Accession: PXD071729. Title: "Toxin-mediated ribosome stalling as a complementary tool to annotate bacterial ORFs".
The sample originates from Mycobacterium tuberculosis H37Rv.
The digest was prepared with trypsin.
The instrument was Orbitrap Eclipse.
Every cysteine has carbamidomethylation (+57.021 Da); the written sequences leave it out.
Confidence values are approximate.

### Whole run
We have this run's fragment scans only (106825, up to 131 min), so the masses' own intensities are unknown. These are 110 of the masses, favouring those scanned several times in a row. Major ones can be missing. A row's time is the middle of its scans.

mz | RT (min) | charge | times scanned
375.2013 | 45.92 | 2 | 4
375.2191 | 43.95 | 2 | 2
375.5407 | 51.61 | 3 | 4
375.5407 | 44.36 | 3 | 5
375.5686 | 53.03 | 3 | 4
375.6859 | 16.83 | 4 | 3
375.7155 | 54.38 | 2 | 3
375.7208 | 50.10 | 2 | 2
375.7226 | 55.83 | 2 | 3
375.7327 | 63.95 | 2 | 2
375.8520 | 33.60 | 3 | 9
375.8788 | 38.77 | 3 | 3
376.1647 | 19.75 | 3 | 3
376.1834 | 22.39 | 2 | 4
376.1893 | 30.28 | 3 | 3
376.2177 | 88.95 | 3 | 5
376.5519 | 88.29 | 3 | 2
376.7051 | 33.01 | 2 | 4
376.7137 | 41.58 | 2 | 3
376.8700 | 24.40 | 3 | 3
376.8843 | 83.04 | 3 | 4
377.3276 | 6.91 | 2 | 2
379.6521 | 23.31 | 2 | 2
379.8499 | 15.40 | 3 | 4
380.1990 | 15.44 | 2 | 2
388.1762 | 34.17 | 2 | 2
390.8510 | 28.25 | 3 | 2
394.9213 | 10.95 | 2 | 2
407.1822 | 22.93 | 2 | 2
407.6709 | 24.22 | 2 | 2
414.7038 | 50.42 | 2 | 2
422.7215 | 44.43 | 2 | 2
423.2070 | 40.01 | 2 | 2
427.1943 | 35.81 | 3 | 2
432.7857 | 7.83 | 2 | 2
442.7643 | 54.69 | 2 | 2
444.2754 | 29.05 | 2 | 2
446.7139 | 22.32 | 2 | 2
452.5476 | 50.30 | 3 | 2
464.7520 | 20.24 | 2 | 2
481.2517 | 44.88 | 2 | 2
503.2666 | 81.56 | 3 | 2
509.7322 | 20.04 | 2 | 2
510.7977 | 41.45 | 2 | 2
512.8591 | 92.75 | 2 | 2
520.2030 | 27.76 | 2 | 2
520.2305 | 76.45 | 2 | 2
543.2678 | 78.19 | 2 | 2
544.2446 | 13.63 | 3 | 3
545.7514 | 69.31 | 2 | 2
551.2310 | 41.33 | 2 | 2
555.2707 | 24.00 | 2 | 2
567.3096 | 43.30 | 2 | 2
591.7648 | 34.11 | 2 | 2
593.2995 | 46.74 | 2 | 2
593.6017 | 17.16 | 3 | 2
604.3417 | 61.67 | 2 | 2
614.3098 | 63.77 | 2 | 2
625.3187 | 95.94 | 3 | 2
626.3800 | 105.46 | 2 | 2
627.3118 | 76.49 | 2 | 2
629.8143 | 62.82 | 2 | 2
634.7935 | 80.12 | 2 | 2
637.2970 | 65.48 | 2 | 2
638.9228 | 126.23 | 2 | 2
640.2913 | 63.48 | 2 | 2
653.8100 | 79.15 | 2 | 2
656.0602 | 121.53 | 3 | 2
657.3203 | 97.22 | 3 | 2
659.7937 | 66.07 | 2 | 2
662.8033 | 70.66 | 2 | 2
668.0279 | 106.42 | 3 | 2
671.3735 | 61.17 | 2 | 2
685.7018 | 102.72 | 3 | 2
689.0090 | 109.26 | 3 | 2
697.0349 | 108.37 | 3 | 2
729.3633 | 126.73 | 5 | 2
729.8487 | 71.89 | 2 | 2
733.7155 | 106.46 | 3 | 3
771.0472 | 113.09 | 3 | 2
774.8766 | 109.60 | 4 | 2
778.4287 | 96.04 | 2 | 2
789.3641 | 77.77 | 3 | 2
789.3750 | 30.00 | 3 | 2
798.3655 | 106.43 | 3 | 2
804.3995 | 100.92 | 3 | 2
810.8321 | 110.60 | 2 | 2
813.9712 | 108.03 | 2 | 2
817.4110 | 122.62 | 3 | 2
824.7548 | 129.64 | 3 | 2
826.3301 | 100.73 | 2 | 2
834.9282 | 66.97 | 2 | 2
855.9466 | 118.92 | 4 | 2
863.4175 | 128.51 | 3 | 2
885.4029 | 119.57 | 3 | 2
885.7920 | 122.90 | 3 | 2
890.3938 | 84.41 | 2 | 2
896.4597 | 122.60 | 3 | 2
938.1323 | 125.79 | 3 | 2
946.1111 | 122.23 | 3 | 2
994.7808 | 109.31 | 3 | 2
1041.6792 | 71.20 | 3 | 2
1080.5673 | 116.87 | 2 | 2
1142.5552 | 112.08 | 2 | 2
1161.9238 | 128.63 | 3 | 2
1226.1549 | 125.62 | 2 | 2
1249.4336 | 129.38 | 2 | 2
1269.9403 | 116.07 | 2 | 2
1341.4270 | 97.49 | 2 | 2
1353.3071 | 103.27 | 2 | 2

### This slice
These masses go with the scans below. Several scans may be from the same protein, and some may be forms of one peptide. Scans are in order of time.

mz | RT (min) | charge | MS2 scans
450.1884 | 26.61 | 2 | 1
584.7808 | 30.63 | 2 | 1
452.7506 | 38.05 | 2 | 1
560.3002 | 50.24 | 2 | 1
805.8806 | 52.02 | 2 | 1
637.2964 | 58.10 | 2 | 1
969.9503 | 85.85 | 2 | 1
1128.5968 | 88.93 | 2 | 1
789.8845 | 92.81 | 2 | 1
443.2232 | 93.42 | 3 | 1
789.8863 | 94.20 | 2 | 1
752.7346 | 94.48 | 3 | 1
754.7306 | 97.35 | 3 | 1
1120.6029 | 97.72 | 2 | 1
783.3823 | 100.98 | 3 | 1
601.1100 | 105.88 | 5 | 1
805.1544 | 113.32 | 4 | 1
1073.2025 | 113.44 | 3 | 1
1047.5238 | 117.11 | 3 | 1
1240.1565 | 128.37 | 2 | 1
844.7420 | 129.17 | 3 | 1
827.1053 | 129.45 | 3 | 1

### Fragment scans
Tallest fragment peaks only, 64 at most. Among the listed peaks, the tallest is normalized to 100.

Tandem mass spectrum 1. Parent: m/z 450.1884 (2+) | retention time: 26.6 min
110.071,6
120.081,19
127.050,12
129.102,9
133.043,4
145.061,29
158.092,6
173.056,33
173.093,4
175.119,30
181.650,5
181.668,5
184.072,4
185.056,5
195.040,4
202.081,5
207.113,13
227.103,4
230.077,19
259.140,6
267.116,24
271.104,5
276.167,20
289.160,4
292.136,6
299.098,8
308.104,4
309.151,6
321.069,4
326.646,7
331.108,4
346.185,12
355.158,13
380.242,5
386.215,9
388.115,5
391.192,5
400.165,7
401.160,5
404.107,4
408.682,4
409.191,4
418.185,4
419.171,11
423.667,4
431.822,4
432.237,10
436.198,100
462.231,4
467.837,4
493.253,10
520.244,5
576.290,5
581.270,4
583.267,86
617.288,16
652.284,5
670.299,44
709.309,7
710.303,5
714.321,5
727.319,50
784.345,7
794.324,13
Peak labels: 175.119 = y1 | 276.167 = y2 | 436.198 = y3 | 583.267 = y4 | 292.136 = y4(2+) | 670.299 = y5 | 727.319 = y6 | 784.345 = y7 | 173.056 = b2 | 230.077 = b3 | 158.092 = y1-NH3 | 259.140 = y2-NH3 | 418.185 = y3-H2O | 419.171 = y3-NH3 | 652.284 = y5-H2O | 326.646 = y5-H2O(2+) | 709.309 = y6-H2O | 355.158 = y6-H2O(2+) | 299.098 = b4-H2O | 145.061 = a2 | 202.081 = a3 | 308.104 = int FC | 120.081 = immonium F | 133.043 = immonium C(cam)
Interpretation: DGGSFCTR - 0.99
Protein: Probable acyl-CoA thioesterase II TesB2 (TEII) (tesB2, I6X4S7)

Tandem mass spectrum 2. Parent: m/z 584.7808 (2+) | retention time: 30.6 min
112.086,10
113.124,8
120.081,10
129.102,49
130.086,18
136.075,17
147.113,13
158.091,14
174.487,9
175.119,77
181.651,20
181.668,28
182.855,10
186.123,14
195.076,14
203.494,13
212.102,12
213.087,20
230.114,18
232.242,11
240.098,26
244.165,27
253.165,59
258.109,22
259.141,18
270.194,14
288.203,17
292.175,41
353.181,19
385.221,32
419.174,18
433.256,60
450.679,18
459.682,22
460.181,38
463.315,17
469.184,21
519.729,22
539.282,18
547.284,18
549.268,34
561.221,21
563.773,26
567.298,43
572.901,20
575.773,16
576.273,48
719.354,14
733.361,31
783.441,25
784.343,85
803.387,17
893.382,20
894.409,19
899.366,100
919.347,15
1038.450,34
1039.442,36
Peak labels: 175.119 = y1 | 784.343 = y7 | 899.366 = y8 | 270.194 = b2 | 385.221 = b3 | 733.361 = b7 | 893.382 = b8 | 158.091 = y1-NH3 | 259.141 = y2-NH3 | 419.174 = y3-NH3 | 1038.450 = y9-NH3 | 519.729 = y9-NH3(2+) | 253.165 = b2-NH3 | 575.773 = precursor-H2O(2+) | 576.273 = precursor-NH3(2+) | 112.086 = immonium R-NH3 | 120.081 = immonium F
Interpretation: IRDGGSFCTR - 0.99
Protein: Probable acyl-CoA thioesterase II TesB2 (TEII) (tesB2, I6X4S7)

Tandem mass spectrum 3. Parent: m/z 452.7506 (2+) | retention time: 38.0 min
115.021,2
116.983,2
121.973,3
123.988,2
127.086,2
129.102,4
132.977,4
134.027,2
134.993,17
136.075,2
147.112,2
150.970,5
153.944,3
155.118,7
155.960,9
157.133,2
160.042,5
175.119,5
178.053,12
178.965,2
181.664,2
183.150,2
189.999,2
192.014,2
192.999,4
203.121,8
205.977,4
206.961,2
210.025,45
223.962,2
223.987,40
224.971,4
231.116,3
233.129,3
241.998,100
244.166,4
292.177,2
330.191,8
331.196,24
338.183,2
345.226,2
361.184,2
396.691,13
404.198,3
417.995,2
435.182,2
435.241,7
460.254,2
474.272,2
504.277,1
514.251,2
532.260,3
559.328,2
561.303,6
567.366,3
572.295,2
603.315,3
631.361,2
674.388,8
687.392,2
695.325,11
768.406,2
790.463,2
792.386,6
Peak labels: 147.112 = y1 | 504.277 = y6 | 561.303 = y7 | 674.388 = y8 | 231.116 = b2 | 129.102 = y1-H2O | 203.121 = a2
Interpretation: VMIGSAAAGK - 0.50
Protein: Putative acyltransferase Rv0859 (fadA, O53871), if the peptide is right

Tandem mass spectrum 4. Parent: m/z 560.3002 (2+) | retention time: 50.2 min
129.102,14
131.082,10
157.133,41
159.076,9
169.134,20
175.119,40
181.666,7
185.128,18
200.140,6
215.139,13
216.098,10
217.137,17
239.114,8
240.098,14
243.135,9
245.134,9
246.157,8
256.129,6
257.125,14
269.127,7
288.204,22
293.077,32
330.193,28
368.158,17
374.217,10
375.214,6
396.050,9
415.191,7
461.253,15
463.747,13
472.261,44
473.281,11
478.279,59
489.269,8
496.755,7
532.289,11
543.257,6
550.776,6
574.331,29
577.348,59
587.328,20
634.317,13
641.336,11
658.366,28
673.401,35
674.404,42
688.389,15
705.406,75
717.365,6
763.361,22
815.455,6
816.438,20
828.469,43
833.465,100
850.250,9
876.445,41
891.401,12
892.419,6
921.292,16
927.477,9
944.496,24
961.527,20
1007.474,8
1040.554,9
Peak labels: 175.119 = y1 | 288.204 = y2 | 478.279 = y3 | 577.348 = y4 | 705.406 = y5 | 833.465 = y6 | 961.527 = y7 | 159.076 = b2 | 415.191 = b4 | 543.257 = b5 | 461.253 = y3-NH3 | 816.438 = y6-NH3 | 944.496 = y7-NH3 | 269.127 = b3-H2O | 927.477 = b8-H2O | 131.082 = a2
Interpretation: ASQQQVW[+3.9949]LR - 0.90
Protein: Probable acyl-CoA thioesterase II TesB2 (TEII) (tesB2, I6X4S7)

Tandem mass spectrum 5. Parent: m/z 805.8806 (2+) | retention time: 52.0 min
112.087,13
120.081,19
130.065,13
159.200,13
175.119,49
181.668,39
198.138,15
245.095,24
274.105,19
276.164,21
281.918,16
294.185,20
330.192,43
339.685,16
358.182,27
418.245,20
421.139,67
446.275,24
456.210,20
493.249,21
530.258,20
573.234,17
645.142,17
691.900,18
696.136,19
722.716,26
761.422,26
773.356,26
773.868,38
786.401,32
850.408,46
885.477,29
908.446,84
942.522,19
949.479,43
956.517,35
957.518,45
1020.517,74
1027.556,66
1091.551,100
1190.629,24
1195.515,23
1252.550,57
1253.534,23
Peak labels: 175.119 = y1 | 276.164 = y2 | 446.275 = y4 | 850.408 = y7 | 949.479 = y8 | 1020.517 = y9 | 1091.551 = y10 | 1190.629 = y11 | 274.105 = b3 | 421.139 = b4 | 885.477 = y8-CH4SO | 956.517 = y9-CH4SO | 1027.556 = y10-CH4SO | 456.210 = b5-CH4SO | 573.234 = b6-H2O | 112.087 = immonium R-NH3
Interpretation: SGEM[+15.9949]VAAVM[+15.9949]QEGLTR - 0.99
Protein: Probable acyl-CoA thioesterase II TesB2 (TEII) (tesB2, I6X4S7)

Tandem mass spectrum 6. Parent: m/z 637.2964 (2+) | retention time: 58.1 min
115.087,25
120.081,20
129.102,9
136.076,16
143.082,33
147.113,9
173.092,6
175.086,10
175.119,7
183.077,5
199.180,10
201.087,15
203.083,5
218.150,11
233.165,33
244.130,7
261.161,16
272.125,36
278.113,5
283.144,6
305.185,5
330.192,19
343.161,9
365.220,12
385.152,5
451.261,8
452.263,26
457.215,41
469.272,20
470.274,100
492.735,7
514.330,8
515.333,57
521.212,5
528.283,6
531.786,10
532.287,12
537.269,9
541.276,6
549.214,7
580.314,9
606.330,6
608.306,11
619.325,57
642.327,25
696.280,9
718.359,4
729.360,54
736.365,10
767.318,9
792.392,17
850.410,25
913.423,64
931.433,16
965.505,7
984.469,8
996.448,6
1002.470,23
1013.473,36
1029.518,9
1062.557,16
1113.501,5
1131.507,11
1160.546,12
Peak labels: 147.113 = y1 | 218.150 = y2 | 365.220 = y3 | 528.283 = y4 | 642.327 = y6 | 729.360 = y7 | 931.433 = y8 | 1002.470 = y9 | 1131.507 = y10 | 143.082 = b2 | 272.125 = b3 | 343.161 = b4 | 129.102 = y1-H2O | 913.423 = y8-H2O | 457.215 = y8-H2O(2+) | 984.469 = y9-H2O | 492.735 = y9-H2O(2+) | 1113.501 = y10-H2O | 115.087 = a2 | 244.130 = a3 | 278.113 = int GGY | 120.081 = immonium F | 136.076 = immonium Y
Interpretation: AAEAW[+15.9949]SGGYFAK - 0.90
Protein: Putative acyltransferase Rv0859 (fadA, O53871)

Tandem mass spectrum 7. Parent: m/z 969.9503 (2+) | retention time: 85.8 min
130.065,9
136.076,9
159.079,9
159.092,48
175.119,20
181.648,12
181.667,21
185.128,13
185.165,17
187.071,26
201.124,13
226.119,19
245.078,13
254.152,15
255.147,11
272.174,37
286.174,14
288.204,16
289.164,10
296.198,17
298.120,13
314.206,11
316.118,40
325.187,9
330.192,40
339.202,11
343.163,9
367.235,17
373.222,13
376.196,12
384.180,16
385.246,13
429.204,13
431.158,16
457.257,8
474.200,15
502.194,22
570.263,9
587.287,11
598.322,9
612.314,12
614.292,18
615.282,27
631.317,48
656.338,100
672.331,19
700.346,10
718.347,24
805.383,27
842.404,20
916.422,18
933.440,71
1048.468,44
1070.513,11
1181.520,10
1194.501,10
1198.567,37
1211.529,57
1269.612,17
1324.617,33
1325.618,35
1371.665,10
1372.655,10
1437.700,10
Peak labels: 175.119 = y1 | 289.164 = y3 | 376.196 = y4 | 631.317 = y7 | 718.347 = y8 | 805.383 = y9 | 933.440 = y10 | 1048.468 = y11 | 1211.529 = y12 | 1324.617 = y13 | 1437.700 = y14 | 187.071 = b2 | 316.118 = b3 | 502.194 = b4 | 615.282 = b5 | 614.292 = y7-NH3 | 700.346 = y8-H2O | 916.422 = y10-NH3 | 1194.501 = y12-NH3 | 159.079 = a2 | 474.200 = a4 | 587.287 = a5 | 245.078 = int DE | 343.163 = int SPSA | 431.158 = int DEW | 136.076 = immonium Y | 159.092 = immonium W | 1325.618 = y13 iso1
Interpretation: ADEWLLYDQSSPSASGGR - 0.99
Protein: Probable acyl-CoA thioesterase II TesB2 (TEII) (tesB2, I6X4S7)

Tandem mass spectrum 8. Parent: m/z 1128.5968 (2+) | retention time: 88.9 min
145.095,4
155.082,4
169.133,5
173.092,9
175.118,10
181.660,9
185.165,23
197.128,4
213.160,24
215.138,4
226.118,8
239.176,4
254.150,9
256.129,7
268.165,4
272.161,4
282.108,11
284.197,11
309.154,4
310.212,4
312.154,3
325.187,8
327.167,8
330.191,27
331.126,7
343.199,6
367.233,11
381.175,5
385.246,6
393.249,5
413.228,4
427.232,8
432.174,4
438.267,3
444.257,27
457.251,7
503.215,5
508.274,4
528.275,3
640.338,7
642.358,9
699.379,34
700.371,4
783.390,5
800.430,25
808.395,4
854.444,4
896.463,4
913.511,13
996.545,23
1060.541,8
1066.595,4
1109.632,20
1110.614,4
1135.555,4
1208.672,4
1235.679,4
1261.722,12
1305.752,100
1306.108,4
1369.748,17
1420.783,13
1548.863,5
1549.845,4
Peak labels: 175.118 = y1 | 444.257 = y4 | 642.358 = y6 | 699.379 = y7 | 800.430 = y8 | 913.511 = y9 | 1060.541 = y10 | 1369.748 = y13 | 213.160 = b2 | 284.197 = b3 | 385.246 = b4 | 427.232 = y4-NH3 | 528.275 = y5-NH3 | 783.390 = y8-NH3 | 996.545 = y10-CH4SO | 1109.632 = y11-CH4SO | 1305.752 = y13-CH4SO | 1420.783 = y14-CH4SO | 367.233 = b4-H2O | 438.267 = b5-H2O | 185.165 = a2 | 254.150 = int VAT-H2O | 256.129 = int TGP | 272.161 = int VAT | 310.212 = int PVI | 312.154 = int DPV | 331.126 = int SGAD | 343.199 = int VATA | 457.251 = int PVIM[+15.9949]
Interpretation: IVATATSGADPVIM[+15.9949]LTGPTPATR - 0.99
Protein: Putative acyltransferase Rv0859 (fadA, O53871)

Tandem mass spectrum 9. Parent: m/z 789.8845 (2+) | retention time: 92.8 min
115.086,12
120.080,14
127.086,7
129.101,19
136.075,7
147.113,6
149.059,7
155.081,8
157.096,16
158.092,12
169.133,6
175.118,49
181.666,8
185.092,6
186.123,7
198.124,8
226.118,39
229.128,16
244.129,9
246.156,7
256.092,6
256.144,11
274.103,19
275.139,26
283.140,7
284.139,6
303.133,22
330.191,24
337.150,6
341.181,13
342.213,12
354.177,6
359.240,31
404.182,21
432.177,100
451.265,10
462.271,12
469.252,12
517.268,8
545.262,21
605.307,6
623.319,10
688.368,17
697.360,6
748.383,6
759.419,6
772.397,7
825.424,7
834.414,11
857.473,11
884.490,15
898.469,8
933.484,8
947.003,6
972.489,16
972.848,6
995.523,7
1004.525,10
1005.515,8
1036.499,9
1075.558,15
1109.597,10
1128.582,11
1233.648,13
Peak labels: 175.118 = y1 | 834.414 = y7 | 933.484 = y8 | 1004.525 = y9 | 1075.558 = y10 | 274.103 = b3 | 158.092 = y1-NH3 | 256.092 = b3-H2O
Interpretation: SGEMVAAVMQEGLTR - 0.90
Protein: Probable acyl-CoA thioesterase II TesB2 (TEII) (tesB2, I6X4S7)

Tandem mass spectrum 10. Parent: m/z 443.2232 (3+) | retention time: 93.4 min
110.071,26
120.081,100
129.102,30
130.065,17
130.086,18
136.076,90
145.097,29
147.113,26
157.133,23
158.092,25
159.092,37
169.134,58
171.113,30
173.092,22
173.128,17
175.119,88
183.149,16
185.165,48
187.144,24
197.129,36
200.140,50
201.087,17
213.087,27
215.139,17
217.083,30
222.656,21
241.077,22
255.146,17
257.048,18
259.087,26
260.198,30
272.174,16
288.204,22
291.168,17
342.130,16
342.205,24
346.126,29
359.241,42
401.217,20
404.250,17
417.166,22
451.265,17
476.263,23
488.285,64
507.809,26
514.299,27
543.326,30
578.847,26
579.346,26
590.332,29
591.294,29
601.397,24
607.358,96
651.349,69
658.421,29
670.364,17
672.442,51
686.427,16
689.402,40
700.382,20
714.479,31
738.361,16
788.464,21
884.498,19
Peak labels: 175.119 = y1 | 288.204 = y2 | 359.241 = y3 | 488.285 = y4 | 651.349 = y5 | 217.083 = b2 | 346.126 = b3 | 417.166 = b4 | 158.092 = y1-NH3 | 120.081 = immonium F | 136.076 = immonium Y
Interpretation: SEEAFIYEAIR - 0.99
Protein: Putative acyltransferase Rv0859 (fadA, O53871)

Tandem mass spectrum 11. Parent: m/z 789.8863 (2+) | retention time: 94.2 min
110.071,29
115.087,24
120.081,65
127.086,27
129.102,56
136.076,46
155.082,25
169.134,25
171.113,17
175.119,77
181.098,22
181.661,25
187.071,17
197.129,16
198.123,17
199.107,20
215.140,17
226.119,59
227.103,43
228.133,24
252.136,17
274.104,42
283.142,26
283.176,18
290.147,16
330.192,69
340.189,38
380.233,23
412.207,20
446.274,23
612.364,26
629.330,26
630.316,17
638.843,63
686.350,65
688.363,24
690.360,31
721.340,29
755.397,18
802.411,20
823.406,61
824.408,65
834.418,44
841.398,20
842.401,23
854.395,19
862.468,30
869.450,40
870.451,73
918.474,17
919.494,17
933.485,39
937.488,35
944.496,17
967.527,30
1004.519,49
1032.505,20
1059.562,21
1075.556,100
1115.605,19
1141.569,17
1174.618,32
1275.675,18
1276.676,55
The same precursor as scan 9. The peaks in common include that scan's b3, y1, y7, y8, y9 and y10.
Peak labels: 175.119 = y1 | 446.274 = y4 | 834.418 = y7 | 933.485 = y8 | 1004.519 = y9 | 1075.556 = y10 | 1174.618 = y11 | 274.104 = b3 | 686.350 = y6-NH3
Interpretation: SGEMVAAVMQEGLTR - 0.99
Protein: Probable acyl-CoA thioesterase II TesB2 (TEII) (tesB2, I6X4S7)

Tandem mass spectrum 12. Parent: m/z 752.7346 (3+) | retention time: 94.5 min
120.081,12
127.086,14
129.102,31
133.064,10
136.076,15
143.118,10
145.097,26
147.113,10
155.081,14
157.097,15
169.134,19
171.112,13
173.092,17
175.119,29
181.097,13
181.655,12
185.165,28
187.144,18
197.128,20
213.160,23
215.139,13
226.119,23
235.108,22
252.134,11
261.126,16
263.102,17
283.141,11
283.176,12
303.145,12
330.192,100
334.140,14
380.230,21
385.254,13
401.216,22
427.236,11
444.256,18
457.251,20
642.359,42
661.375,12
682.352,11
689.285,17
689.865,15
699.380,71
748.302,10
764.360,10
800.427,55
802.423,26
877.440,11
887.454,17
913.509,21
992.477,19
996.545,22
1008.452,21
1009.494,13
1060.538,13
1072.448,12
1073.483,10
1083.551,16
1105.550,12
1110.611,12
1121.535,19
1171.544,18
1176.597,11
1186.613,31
Same neutral mass as scan 8, in a different charge state, but 6 min later. The peaks in common include scan 8's b2, y1, y4, y6, y7, y8, y9 and y10.
Peak labels: 175.119 = y1 | 444.256 = y4 | 642.359 = y6 | 699.380 = y7 | 800.427 = y8 | 913.509 = y9 | 457.251 = y9(2+) | 1060.538 = y10 | 213.160 = b2 | 887.454 = b10 | 427.236 = y4-NH3 | 682.352 = y7-NH3 | 996.545 = y10-CH4SO | 185.165 = a2
Interpretation: IVATATSGADPVIM[+15.9949]LTGPTPATR - 0.90
Protein: Putative acyltransferase Rv0859 (fadA, O53871)

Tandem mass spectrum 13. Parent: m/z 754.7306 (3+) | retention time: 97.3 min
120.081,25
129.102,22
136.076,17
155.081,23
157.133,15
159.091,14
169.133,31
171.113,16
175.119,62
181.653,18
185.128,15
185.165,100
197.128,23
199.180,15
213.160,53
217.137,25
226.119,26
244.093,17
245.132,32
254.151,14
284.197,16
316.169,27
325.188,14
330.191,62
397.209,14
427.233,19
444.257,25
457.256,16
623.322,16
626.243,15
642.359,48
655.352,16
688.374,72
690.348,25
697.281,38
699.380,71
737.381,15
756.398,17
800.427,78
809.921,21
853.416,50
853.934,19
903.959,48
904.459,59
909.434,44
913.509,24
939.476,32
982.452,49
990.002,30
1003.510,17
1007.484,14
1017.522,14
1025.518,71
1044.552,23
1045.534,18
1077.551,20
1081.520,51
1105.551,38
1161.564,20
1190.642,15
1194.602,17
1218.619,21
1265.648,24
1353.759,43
Relative to scan 12, the neutral mass is about 5.99 Da heavier. Recurring here: scan 12's b2, y1, y4, y6, y7, y8, y9 and y9(2+).
Peak labels: 175.119 = y1 | 444.257 = y4 | 642.359 = y6 | 699.380 = y7 | 800.427 = y8 | 913.509 = y9 | 457.256 = y9(2+) | 1044.552 = y10 | 1353.759 = y13 | 809.921 = y16(2+) | 903.959 = y18(2+) | 939.476 = y19(2+) | 990.002 = y20(2+) | 1025.518 = y21(2+) | 213.160 = b2 | 284.197 = b3 | 909.434 = b10 | 1105.551 = b12 | 427.233 = y4-NH3 | 737.381 = y14-NH3(2+) | 185.165 = a2 | 1077.551 = a12 | 155.081 = int GP | 169.133 = int PV-CO | 171.113 = int VA | 197.128 = int PV | 217.137 = int IM-CO | 245.132 = int IM | 904.459 = y18(2+) iso1
Interpretation: IVATATSGADPVIMLTGPTPATR with a sodium ion in place of a proton (+21.982 Da); the site is not settled - 0.90
Protein: Putative acyltransferase Rv0859 (fadA, O53871)

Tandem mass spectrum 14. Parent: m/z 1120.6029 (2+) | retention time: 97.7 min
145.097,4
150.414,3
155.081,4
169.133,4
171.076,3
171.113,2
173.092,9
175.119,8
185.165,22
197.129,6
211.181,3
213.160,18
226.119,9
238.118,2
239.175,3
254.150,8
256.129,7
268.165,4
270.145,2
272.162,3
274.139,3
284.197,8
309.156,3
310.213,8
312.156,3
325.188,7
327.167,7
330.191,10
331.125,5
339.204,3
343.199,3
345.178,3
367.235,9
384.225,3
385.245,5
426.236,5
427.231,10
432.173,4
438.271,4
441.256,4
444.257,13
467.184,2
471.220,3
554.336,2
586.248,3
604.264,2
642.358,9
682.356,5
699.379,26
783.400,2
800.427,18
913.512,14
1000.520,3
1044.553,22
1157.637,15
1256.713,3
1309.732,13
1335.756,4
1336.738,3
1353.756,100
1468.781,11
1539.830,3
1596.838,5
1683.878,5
Against scan 8, the neutral mass is about 15.99 Da lighter. Recurring here: that scan's b3, b4, y1, y4, y6, y7, y8 and y9. Shifted by that mass: that scan's y10 to 1044.553, y13 to 1353.756.
Peak labels: 175.119 = y1 | 444.257 = y4 | 642.358 = y6 | 699.379 = y7 | 800.427 = y8 | 913.512 = y9 | 1044.553 = y10 | 1157.637 = y11 | 1256.713 = y12 | 1353.756 = y13 | 1468.781 = y14 | 1539.830 = y15 | 1596.838 = y16 | 1683.878 = y17 | 213.160 = b2 | 284.197 = b3 | 385.245 = b4 | 427.231 = y4-NH3 | 682.356 = y7-NH3 | 783.400 = y8-NH3 | 1335.756 = y13-H2O | 1336.738 = y13-NH3 | 367.235 = b4-H2O | 438.271 = b5-H2O | 185.165 = a2 | 145.097 = int AT-CO | 155.081 = int GP | 169.133 = int PV-CO | 171.113 = int VA | 173.092 = int AT | 197.129 = int PV | 238.118 = int TGP-H2O | 254.150 = int VAT-H2O | 256.129 = int TGP | 270.145 = int TPA | 272.162 = int VAT | 274.139 = int TAT | 310.213 = int PVI | 312.156 = int DPV | 331.125 = int SGAD | 343.199 = int VATA | 345.178 = int ATAT | 441.256 = int PVIM | 554.336 = int PVIML
Interpretation: IVATATSGADPVIMLTGPTPATR - 0.99
Protein: Putative acyltransferase Rv0859 (fadA, O53871)

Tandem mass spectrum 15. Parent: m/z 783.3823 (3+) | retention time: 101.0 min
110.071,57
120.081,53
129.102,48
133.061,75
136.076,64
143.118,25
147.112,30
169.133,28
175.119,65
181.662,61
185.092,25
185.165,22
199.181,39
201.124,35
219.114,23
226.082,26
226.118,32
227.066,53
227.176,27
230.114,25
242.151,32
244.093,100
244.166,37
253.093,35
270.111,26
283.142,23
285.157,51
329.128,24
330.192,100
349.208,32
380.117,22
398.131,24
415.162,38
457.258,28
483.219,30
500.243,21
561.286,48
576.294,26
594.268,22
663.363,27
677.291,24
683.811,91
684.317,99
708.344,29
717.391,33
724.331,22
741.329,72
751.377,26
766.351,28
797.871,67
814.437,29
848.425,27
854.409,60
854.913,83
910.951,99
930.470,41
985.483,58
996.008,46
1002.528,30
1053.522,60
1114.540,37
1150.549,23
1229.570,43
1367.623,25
Peak labels: 147.112 = y1 | 349.208 = y3 | 561.286 = y5 | 717.391 = y6 | 848.425 = y7 | 985.483 = y8 | 1114.540 = y9 | 1229.570 = y10 | 683.811 = y11(2+) | 741.329 = y12(2+) | 797.871 = y13(2+) | 854.409 = y14(2+) | 910.951 = y15(2+) | 996.008 = y17(2+) | 244.093 = b2 | 415.162 = b4 | 129.102 = y1-H2O | 226.082 = b2-H2O | 227.066 = b2-NH3 | 398.131 = b4-NH3 | 285.157 = int NGL | 110.071 = immonium H | 684.317 = y11(2+) iso1 | 854.913 = y14(2+) iso1
Interpretation: DQNGLLILDHDEHMRPDTTK - 0.99
Protein: Putative acyltransferase Rv0859 (fadA, O53871)

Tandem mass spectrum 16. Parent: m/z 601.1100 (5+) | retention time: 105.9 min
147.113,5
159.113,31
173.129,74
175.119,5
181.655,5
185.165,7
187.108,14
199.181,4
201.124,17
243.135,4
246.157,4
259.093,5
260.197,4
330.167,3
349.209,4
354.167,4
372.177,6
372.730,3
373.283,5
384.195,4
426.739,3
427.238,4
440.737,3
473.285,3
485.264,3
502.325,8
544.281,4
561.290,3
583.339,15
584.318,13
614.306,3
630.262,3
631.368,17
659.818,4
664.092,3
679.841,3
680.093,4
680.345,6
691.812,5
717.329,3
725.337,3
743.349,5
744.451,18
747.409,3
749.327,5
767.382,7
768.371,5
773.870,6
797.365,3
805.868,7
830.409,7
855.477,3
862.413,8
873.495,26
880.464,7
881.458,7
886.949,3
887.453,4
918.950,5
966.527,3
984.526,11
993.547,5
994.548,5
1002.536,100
Against scan 15, the neutral mass is about 653.39 Da heavier. Recurring here: that scan's y1, y3 and y5.
Peak labels: 147.113 = y1 | 349.209 = y3 | 561.290 = y5 | 691.812 = y11(2+) | 749.327 = y12(2+) | 805.868 = y13(2+) | 862.413 = y14(2+) | 918.950 = y15(2+) | 187.108 = b2 | 717.329 = y12-CH4SO(2+) | 773.870 = y13-CH4SO(2+) | 797.365 = y13-NH3(2+) | 830.409 = y14-CH4SO(2+) | 886.949 = y15-CH4SO(2+) | 159.113 = a2 | 887.453 = y15-CH4SO(2+) iso1
Interpretation: SVVPVRDQNGLLILDHDEHM[+15.9949]RPDTTK - 0.90
Protein: Putative acyltransferase Rv0859 (fadA, O53871)
Another precursor seems to contribute: SIEELEELLK, charge 2, m/z 601.83; its peaks: 201.124 = b2 | 260.197 = y2 | 330.167 = b3 | 373.283 = y3 | 502.325 = y4 | 631.368 = y5 | 744.451 = y6 | 873.495 = y7 | 1002.536 = y8

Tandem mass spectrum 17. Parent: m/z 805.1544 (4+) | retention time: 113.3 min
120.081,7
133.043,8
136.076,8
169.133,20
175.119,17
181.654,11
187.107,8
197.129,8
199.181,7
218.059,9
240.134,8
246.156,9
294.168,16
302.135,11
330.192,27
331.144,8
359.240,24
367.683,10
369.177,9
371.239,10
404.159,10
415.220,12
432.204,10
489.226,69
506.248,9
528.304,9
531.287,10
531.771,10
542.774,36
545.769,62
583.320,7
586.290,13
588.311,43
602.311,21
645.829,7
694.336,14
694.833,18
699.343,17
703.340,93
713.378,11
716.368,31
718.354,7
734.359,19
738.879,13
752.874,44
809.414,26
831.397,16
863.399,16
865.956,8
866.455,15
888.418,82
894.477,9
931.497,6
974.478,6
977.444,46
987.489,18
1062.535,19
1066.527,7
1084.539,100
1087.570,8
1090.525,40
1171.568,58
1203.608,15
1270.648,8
Peak labels: 175.119 = y1 | 246.156 = y2 | 359.240 = y3 | 531.287 = y5 | 588.311 = y6 | 716.368 = y7 | 831.397 = y8 | 888.418 = y9 | 987.489 = y10 | 1084.539 = y11 | 542.774 = y11(2+) | 1171.568 = y12 | 586.290 = y12(2+) | 1270.648 = y13 | 294.168 = b2 | 506.248 = b4 | 734.359 = b6 | 367.683 = b6(2+) | 863.399 = b7 | 432.204 = b7(2+) | 977.444 = b8 | 489.226 = b8(2+) | 1090.525 = b9 | 545.769 = b9(2+) | 1203.608 = b10 | 602.311 = b10(2+) | 645.829 = b11(2+) | 703.340 = b12(2+) | 752.874 = b13(2+) | 809.414 = b14(2+) | 865.956 = b15(2+) | 894.477 = b16(2+) | 974.478 = b17(2+) | 699.343 = y7-NH3 | 1066.527 = y11-H2O | 187.107 = b3-H2O(2+) | 694.336 = b12-H2O(2+) | 694.833 = b12-NH3(2+) | 1062.535 = a9 | 169.133 = int PV-CO | 197.129 = int PV | 218.059 = int GC | 302.135 = int SDV | 331.144 = int LGC | 369.177 = int PVGD | 404.159 = int GCVS | 415.220 = int ISDV | 133.043 = immonium C(cam) | 866.455 = b15(2+) iso1
Interpretation: RHPDLDENLISDVILGCVSPVGDQGGDIAR - 0.99
Protein: Putative acyltransferase Rv0859 (fadA, O53871)

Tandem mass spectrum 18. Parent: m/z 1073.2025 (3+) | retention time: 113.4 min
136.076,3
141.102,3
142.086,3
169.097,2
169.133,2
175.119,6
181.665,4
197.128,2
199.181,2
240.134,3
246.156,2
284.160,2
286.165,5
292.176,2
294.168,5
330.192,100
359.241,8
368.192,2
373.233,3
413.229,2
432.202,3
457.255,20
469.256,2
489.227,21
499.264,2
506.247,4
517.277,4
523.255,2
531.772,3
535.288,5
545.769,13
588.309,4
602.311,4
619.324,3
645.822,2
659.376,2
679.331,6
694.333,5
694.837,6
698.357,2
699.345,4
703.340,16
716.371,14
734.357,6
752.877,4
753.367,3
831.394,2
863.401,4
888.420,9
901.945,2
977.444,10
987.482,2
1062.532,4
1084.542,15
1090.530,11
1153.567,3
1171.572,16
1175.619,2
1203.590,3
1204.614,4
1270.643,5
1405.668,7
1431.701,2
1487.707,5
Same neutral mass as scan 17, at another charge and at about the same time. Shared peaks include scan 17's y6, y7, y8, y9, y10, y11, y12 and y13.
Peak labels: 175.119 = y1 | 246.156 = y2 | 359.241 = y3 | 588.309 = y6 | 716.371 = y7 | 831.394 = y8 | 888.420 = y9 | 987.482 = y10 | 1084.542 = y11 | 1171.572 = y12 | 1270.643 = y13 | 1487.707 = y15 | 294.168 = b2 | 506.247 = b4 | 619.324 = b5 | 734.357 = b6 | 863.401 = b7 | 432.202 = b7(2+) | 977.444 = b8 | 489.227 = b8(2+) | 1090.530 = b9 | 545.769 = b9(2+) | 602.311 = b10(2+) | 645.822 = b11(2+) | 1405.668 = b12 | 703.340 = b12(2+) | 752.877 = b13(2+) | 698.357 = y7-H2O | 699.345 = y7-NH3 | 1153.567 = y12-H2O | 694.333 = b12-H2O(2+) | 1062.532 = a9 | 169.133 = int PV-CO | 197.128 = int PV | 284.160 = int VSP | 694.837 = b12-H2O(2+) iso1
Interpretation: RHPDLDENLISDVILGCVSPVGDQGGDIAR - 0.99
Protein: Putative acyltransferase Rv0859 (fadA, O53871)

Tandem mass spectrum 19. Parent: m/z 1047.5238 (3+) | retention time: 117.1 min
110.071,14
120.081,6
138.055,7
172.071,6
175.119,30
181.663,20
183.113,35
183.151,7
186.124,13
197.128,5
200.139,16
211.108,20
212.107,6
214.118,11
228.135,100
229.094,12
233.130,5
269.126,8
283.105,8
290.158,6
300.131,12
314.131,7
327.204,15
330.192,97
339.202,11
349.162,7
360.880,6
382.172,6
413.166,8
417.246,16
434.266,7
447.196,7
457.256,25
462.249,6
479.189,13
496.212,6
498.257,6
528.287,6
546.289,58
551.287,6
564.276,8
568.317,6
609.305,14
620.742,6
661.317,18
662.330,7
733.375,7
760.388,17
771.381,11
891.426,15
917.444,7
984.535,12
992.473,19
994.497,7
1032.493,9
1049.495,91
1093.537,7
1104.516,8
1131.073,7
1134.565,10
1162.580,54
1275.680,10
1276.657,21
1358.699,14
Peak labels: 175.119 = y1 | 417.246 = y3 | 546.289 = y4 | 661.317 = y5 | 760.388 = y6 | 891.426 = y7 | 992.473 = y8 | 1049.495 = y9 | 1162.580 = y10 | 228.135 = b2 | 327.204 = b3 | 1358.699 = y12-CH4SO | 211.108 = b2-NH3 | 609.305 = b7-NH3 | 200.139 = a2 | 172.071 = int NG | 186.124 = int NV-CO | 214.118 = int NV | 229.094 = int NGG | 300.131 = int NGGA | 339.202 = int PLGA | 110.071 = immonium H
Interpretation: LNVNGGAIAM[+15.9949]GHPLGATGAM[+15.9949]ILGTMVDELER - 0.90
Protein: Putative acyltransferase Rv0859 (fadA, O53871)

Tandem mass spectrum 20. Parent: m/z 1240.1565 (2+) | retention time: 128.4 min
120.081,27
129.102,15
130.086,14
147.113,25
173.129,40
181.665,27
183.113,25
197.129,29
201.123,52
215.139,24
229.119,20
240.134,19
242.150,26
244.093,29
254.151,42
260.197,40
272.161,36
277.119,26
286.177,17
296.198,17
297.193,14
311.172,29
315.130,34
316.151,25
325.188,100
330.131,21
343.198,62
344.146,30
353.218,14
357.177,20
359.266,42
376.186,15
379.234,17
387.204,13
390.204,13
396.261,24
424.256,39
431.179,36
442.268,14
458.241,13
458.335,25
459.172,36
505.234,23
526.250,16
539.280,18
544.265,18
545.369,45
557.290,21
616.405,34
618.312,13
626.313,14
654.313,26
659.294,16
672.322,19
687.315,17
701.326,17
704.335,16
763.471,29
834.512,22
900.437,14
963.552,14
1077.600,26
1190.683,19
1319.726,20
Peak labels: 147.113 = y1 | 260.197 = y2 | 359.266 = y3 | 458.335 = y4 | 545.369 = y5 | 616.405 = y6 | 763.471 = y7 | 834.512 = y8 | 963.552 = y9 | 1077.600 = y10 | 1190.683 = y11 | 1319.726 = y12 | 242.150 = b3 | 343.198 = b4 | 442.268 = b5 | 557.290 = b6 | 672.322 = b7 | 900.437 = b9 | 129.102 = y1-H2O | 130.086 = y1-NH3 | 325.188 = b4-H2O | 424.256 = b5-H2O | 539.280 = b6-H2O | 654.313 = b7-H2O | 173.129 = int TV-CO | 183.113 = int TV-H2O | 197.129 = int LT-H2O | 201.123 = int TV | 215.139 = int LT | 229.119 = int DI | 244.093 = int NE | 254.151 = int GLT-H2O | 272.161 = int GLT | 277.119 = int FE | 286.177 = int SVV | 315.130 = int NEA | 316.151 = int TVD | 330.131 = int VDD | 344.146 = int DDI | 357.177 = int ELN | 376.186 = int DLF | 390.204 = int LFE | 431.179 = int TVDD | 459.172 = int DDID | 505.234 = int DLFE | 120.081 = immonium F
Interpretation: AGLTVDDIDLFELNEAFASVVLK - 0.99
Protein: Putative acyltransferase Rv0859 (fadA, O53871)

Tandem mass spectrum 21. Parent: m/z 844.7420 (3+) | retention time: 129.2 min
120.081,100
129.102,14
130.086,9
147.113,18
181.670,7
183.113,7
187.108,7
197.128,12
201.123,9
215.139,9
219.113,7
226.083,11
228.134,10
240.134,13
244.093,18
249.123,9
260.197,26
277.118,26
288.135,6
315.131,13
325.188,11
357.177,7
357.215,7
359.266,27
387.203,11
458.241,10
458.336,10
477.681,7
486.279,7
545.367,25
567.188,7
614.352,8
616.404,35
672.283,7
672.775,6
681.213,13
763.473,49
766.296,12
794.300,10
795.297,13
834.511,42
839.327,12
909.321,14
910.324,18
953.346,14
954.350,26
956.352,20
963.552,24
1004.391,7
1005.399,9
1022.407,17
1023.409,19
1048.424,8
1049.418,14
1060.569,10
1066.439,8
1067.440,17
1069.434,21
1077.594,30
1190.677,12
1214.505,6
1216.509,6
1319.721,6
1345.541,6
Against scan 20, the neutral mass is about 52.91 Da heavier. Recurring here: that scan's y5, y6, y7, y8, y9, y10, y11 and y12. Moved by the same mass: that scan's b9 to 953.346.
Peak labels: 147.113 = y1 | 260.197 = y2 | 359.266 = y3 | 458.336 = y4 | 545.367 = y5 | 616.404 = y6 | 763.473 = y7 | 834.511 = y8 | 963.552 = y9 | 1077.594 = y10 | 1190.677 = y11 | 1319.721 = y12 | 953.346 = b9 | 129.102 = y1-H2O | 130.086 = y1-NH3 | 1060.569 = y10-NH3 | 325.188 = b4-H2O | 1048.424 = b10-H2O | 183.113 = int TV-H2O | 187.108 = int SV | 197.128 = int LT-H2O | 201.123 = int TV | 215.139 = int LT | 219.113 = int AF | 226.083 = int NE-H2O | 228.134 = int LN | 244.093 = int NE | 249.123 = int FE-CO | 277.118 = int FE | 315.131 = int NEA | 357.177 = int ELN | 357.215 = int ASVV | 120.081 = immonium F
Interpretation: AGLTVDDIDLFELNEAFASVVLK with an iron(III) ion in place of three protons (+52.911 Da); the site is not settled - 0.90
Protein: Putative acyltransferase Rv0859 (fadA, O53871)

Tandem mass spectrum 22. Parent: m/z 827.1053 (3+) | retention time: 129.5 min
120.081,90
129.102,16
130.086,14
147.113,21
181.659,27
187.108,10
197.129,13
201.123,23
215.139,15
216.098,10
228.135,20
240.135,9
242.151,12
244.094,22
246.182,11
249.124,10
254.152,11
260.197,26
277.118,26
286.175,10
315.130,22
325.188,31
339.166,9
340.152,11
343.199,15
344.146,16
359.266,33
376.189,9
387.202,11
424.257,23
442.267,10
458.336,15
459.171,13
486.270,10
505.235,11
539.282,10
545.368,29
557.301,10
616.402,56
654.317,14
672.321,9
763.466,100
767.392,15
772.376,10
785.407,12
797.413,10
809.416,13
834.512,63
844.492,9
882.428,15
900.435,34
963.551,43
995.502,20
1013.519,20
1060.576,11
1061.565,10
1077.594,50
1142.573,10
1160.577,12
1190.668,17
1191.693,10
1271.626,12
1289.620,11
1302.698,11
Same neutral mass as scan 20, in a different charge state. Recurring here: scan 20's y4, y5, y6, y7, y8, y9, y10 and y11.
Peak labels: 147.113 = y1 | 260.197 = y2 | 359.266 = y3 | 458.336 = y4 | 545.368 = y5 | 616.402 = y6 | 763.466 = y7 | 834.512 = y8 | 963.551 = y9 | 1077.594 = y10 | 1190.668 = y11 | 242.151 = b3 | 343.199 = b4 | 442.267 = b5 | 557.301 = b6 | 672.321 = b7 | 785.407 = b8 | 900.435 = b9 | 1013.519 = b10 | 1160.577 = b11 | 1289.620 = b12 | 129.102 = y1-H2O | 130.086 = y1-NH3 | 1060.576 = y10-NH3 | 1302.698 = y12-NH3 | 325.188 = b4-H2O | 424.257 = b5-H2O | 539.282 = b6-H2O | 654.317 = b7-H2O | 767.392 = b8-H2O | 882.428 = b9-H2O | 995.502 = b10-H2O | 1142.573 = b11-H2O | 1271.626 = b12-H2O | 187.108 = int SV | 197.129 = int LT-H2O | 201.123 = int TV | 215.139 = int LT | 216.098 = int NE-CO | 228.135 = int LN | 244.094 = int NE | 249.124 = int FE-CO | 277.118 = int FE | 286.175 = int SVV | 315.130 = int NEA | 344.146 = int DDI | 376.189 = int DLF | 459.171 = int DDID | 505.235 = int DLFE | 120.081 = immonium F
Interpretation: AGLTVDDIDLFELNEAFASVVLK - 0.99
Protein: Putative acyltransferase Rv0859 (fadA, O53871)

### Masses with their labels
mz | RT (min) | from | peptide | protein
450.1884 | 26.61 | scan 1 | DGGSFCTR | tesB2
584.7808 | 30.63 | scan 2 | IRDGGSFCTR | tesB2
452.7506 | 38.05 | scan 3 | VMIGSAAAGK (uncertain) | fadA, if the peptide is right
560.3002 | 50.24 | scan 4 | ASQQQVW[+3.9949]LR | tesB2
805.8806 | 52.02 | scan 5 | SGEM[+15.9949]VAAVM[+15.9949]QEGLTR | tesB2
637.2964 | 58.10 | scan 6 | AAEAW[+15.9949]SGGYFAK | fadA
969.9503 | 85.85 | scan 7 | ADEWLLYDQSSPSASGGR | tesB2
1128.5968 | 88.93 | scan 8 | IVATATSGADPVIM[+15.9949]LTGPTPATR | fadA
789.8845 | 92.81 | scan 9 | SGEMVAAVMQEGLTR | tesB2
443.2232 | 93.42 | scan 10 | SEEAFIYEAIR | fadA
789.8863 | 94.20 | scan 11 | SGEMVAAVMQEGLTR | tesB2
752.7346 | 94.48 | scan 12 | IVATATSGADPVIM[+15.9949]LTGPTPATR | fadA
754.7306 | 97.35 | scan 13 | IVATATSGADPVIMLTGPTPATR plus a sodium ion in place of a proton (+21.982 Da), site not determined | fadA
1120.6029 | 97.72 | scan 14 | IVATATSGADPVIMLTGPTPATR | fadA
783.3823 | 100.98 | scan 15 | DQNGLLILDHDEHMRPDTTK | fadA
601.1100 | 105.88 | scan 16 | SVVPVRDQNGLLILDHDEHM[+15.9949]RPDTTK | fadA
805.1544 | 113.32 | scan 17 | RHPDLDENLISDVILGCVSPVGDQGGDIAR | fadA
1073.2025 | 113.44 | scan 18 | RHPDLDENLISDVILGCVSPVGDQGGDIAR | fadA
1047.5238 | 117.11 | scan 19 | LNVNGGAIAM[+15.9949]GHPLGATGAM[+15.9949]ILGTMVDELER | fadA
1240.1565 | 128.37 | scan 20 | AGLTVDDIDLFELNEAFASVVLK | fadA
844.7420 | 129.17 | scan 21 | AGLTVDDIDLFELNEAFASVVLK and an iron(III) ion in place of three protons (+52.911 Da), position not fixed by the fragments | fadA
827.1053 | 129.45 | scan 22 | AGLTVDDIDLFELNEAFASVVLK | fadA

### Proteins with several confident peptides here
- Scans 1, 2, 4, 5, 7, 9 and 11: 5 peptides of Probable acyl-CoA thioesterase II TesB2 (TEII) (tesB2, I6X4S7). These scans cover residues 79-88, 165-173, 229-246 and 257-271 of its 281 residues.
- Scans 6, 8, 10, 12, 13, 14, 15, 16, 17, 18, 19, 20, 21 and 22: 8 peptides of Putative acyltransferase Rv0859 (fadA, O53871). These scans cover residues 2-12, 42-71, 178-215, 286-308, 314-336 and 348-378 of its 403 residues. Scan 3 may belong here too.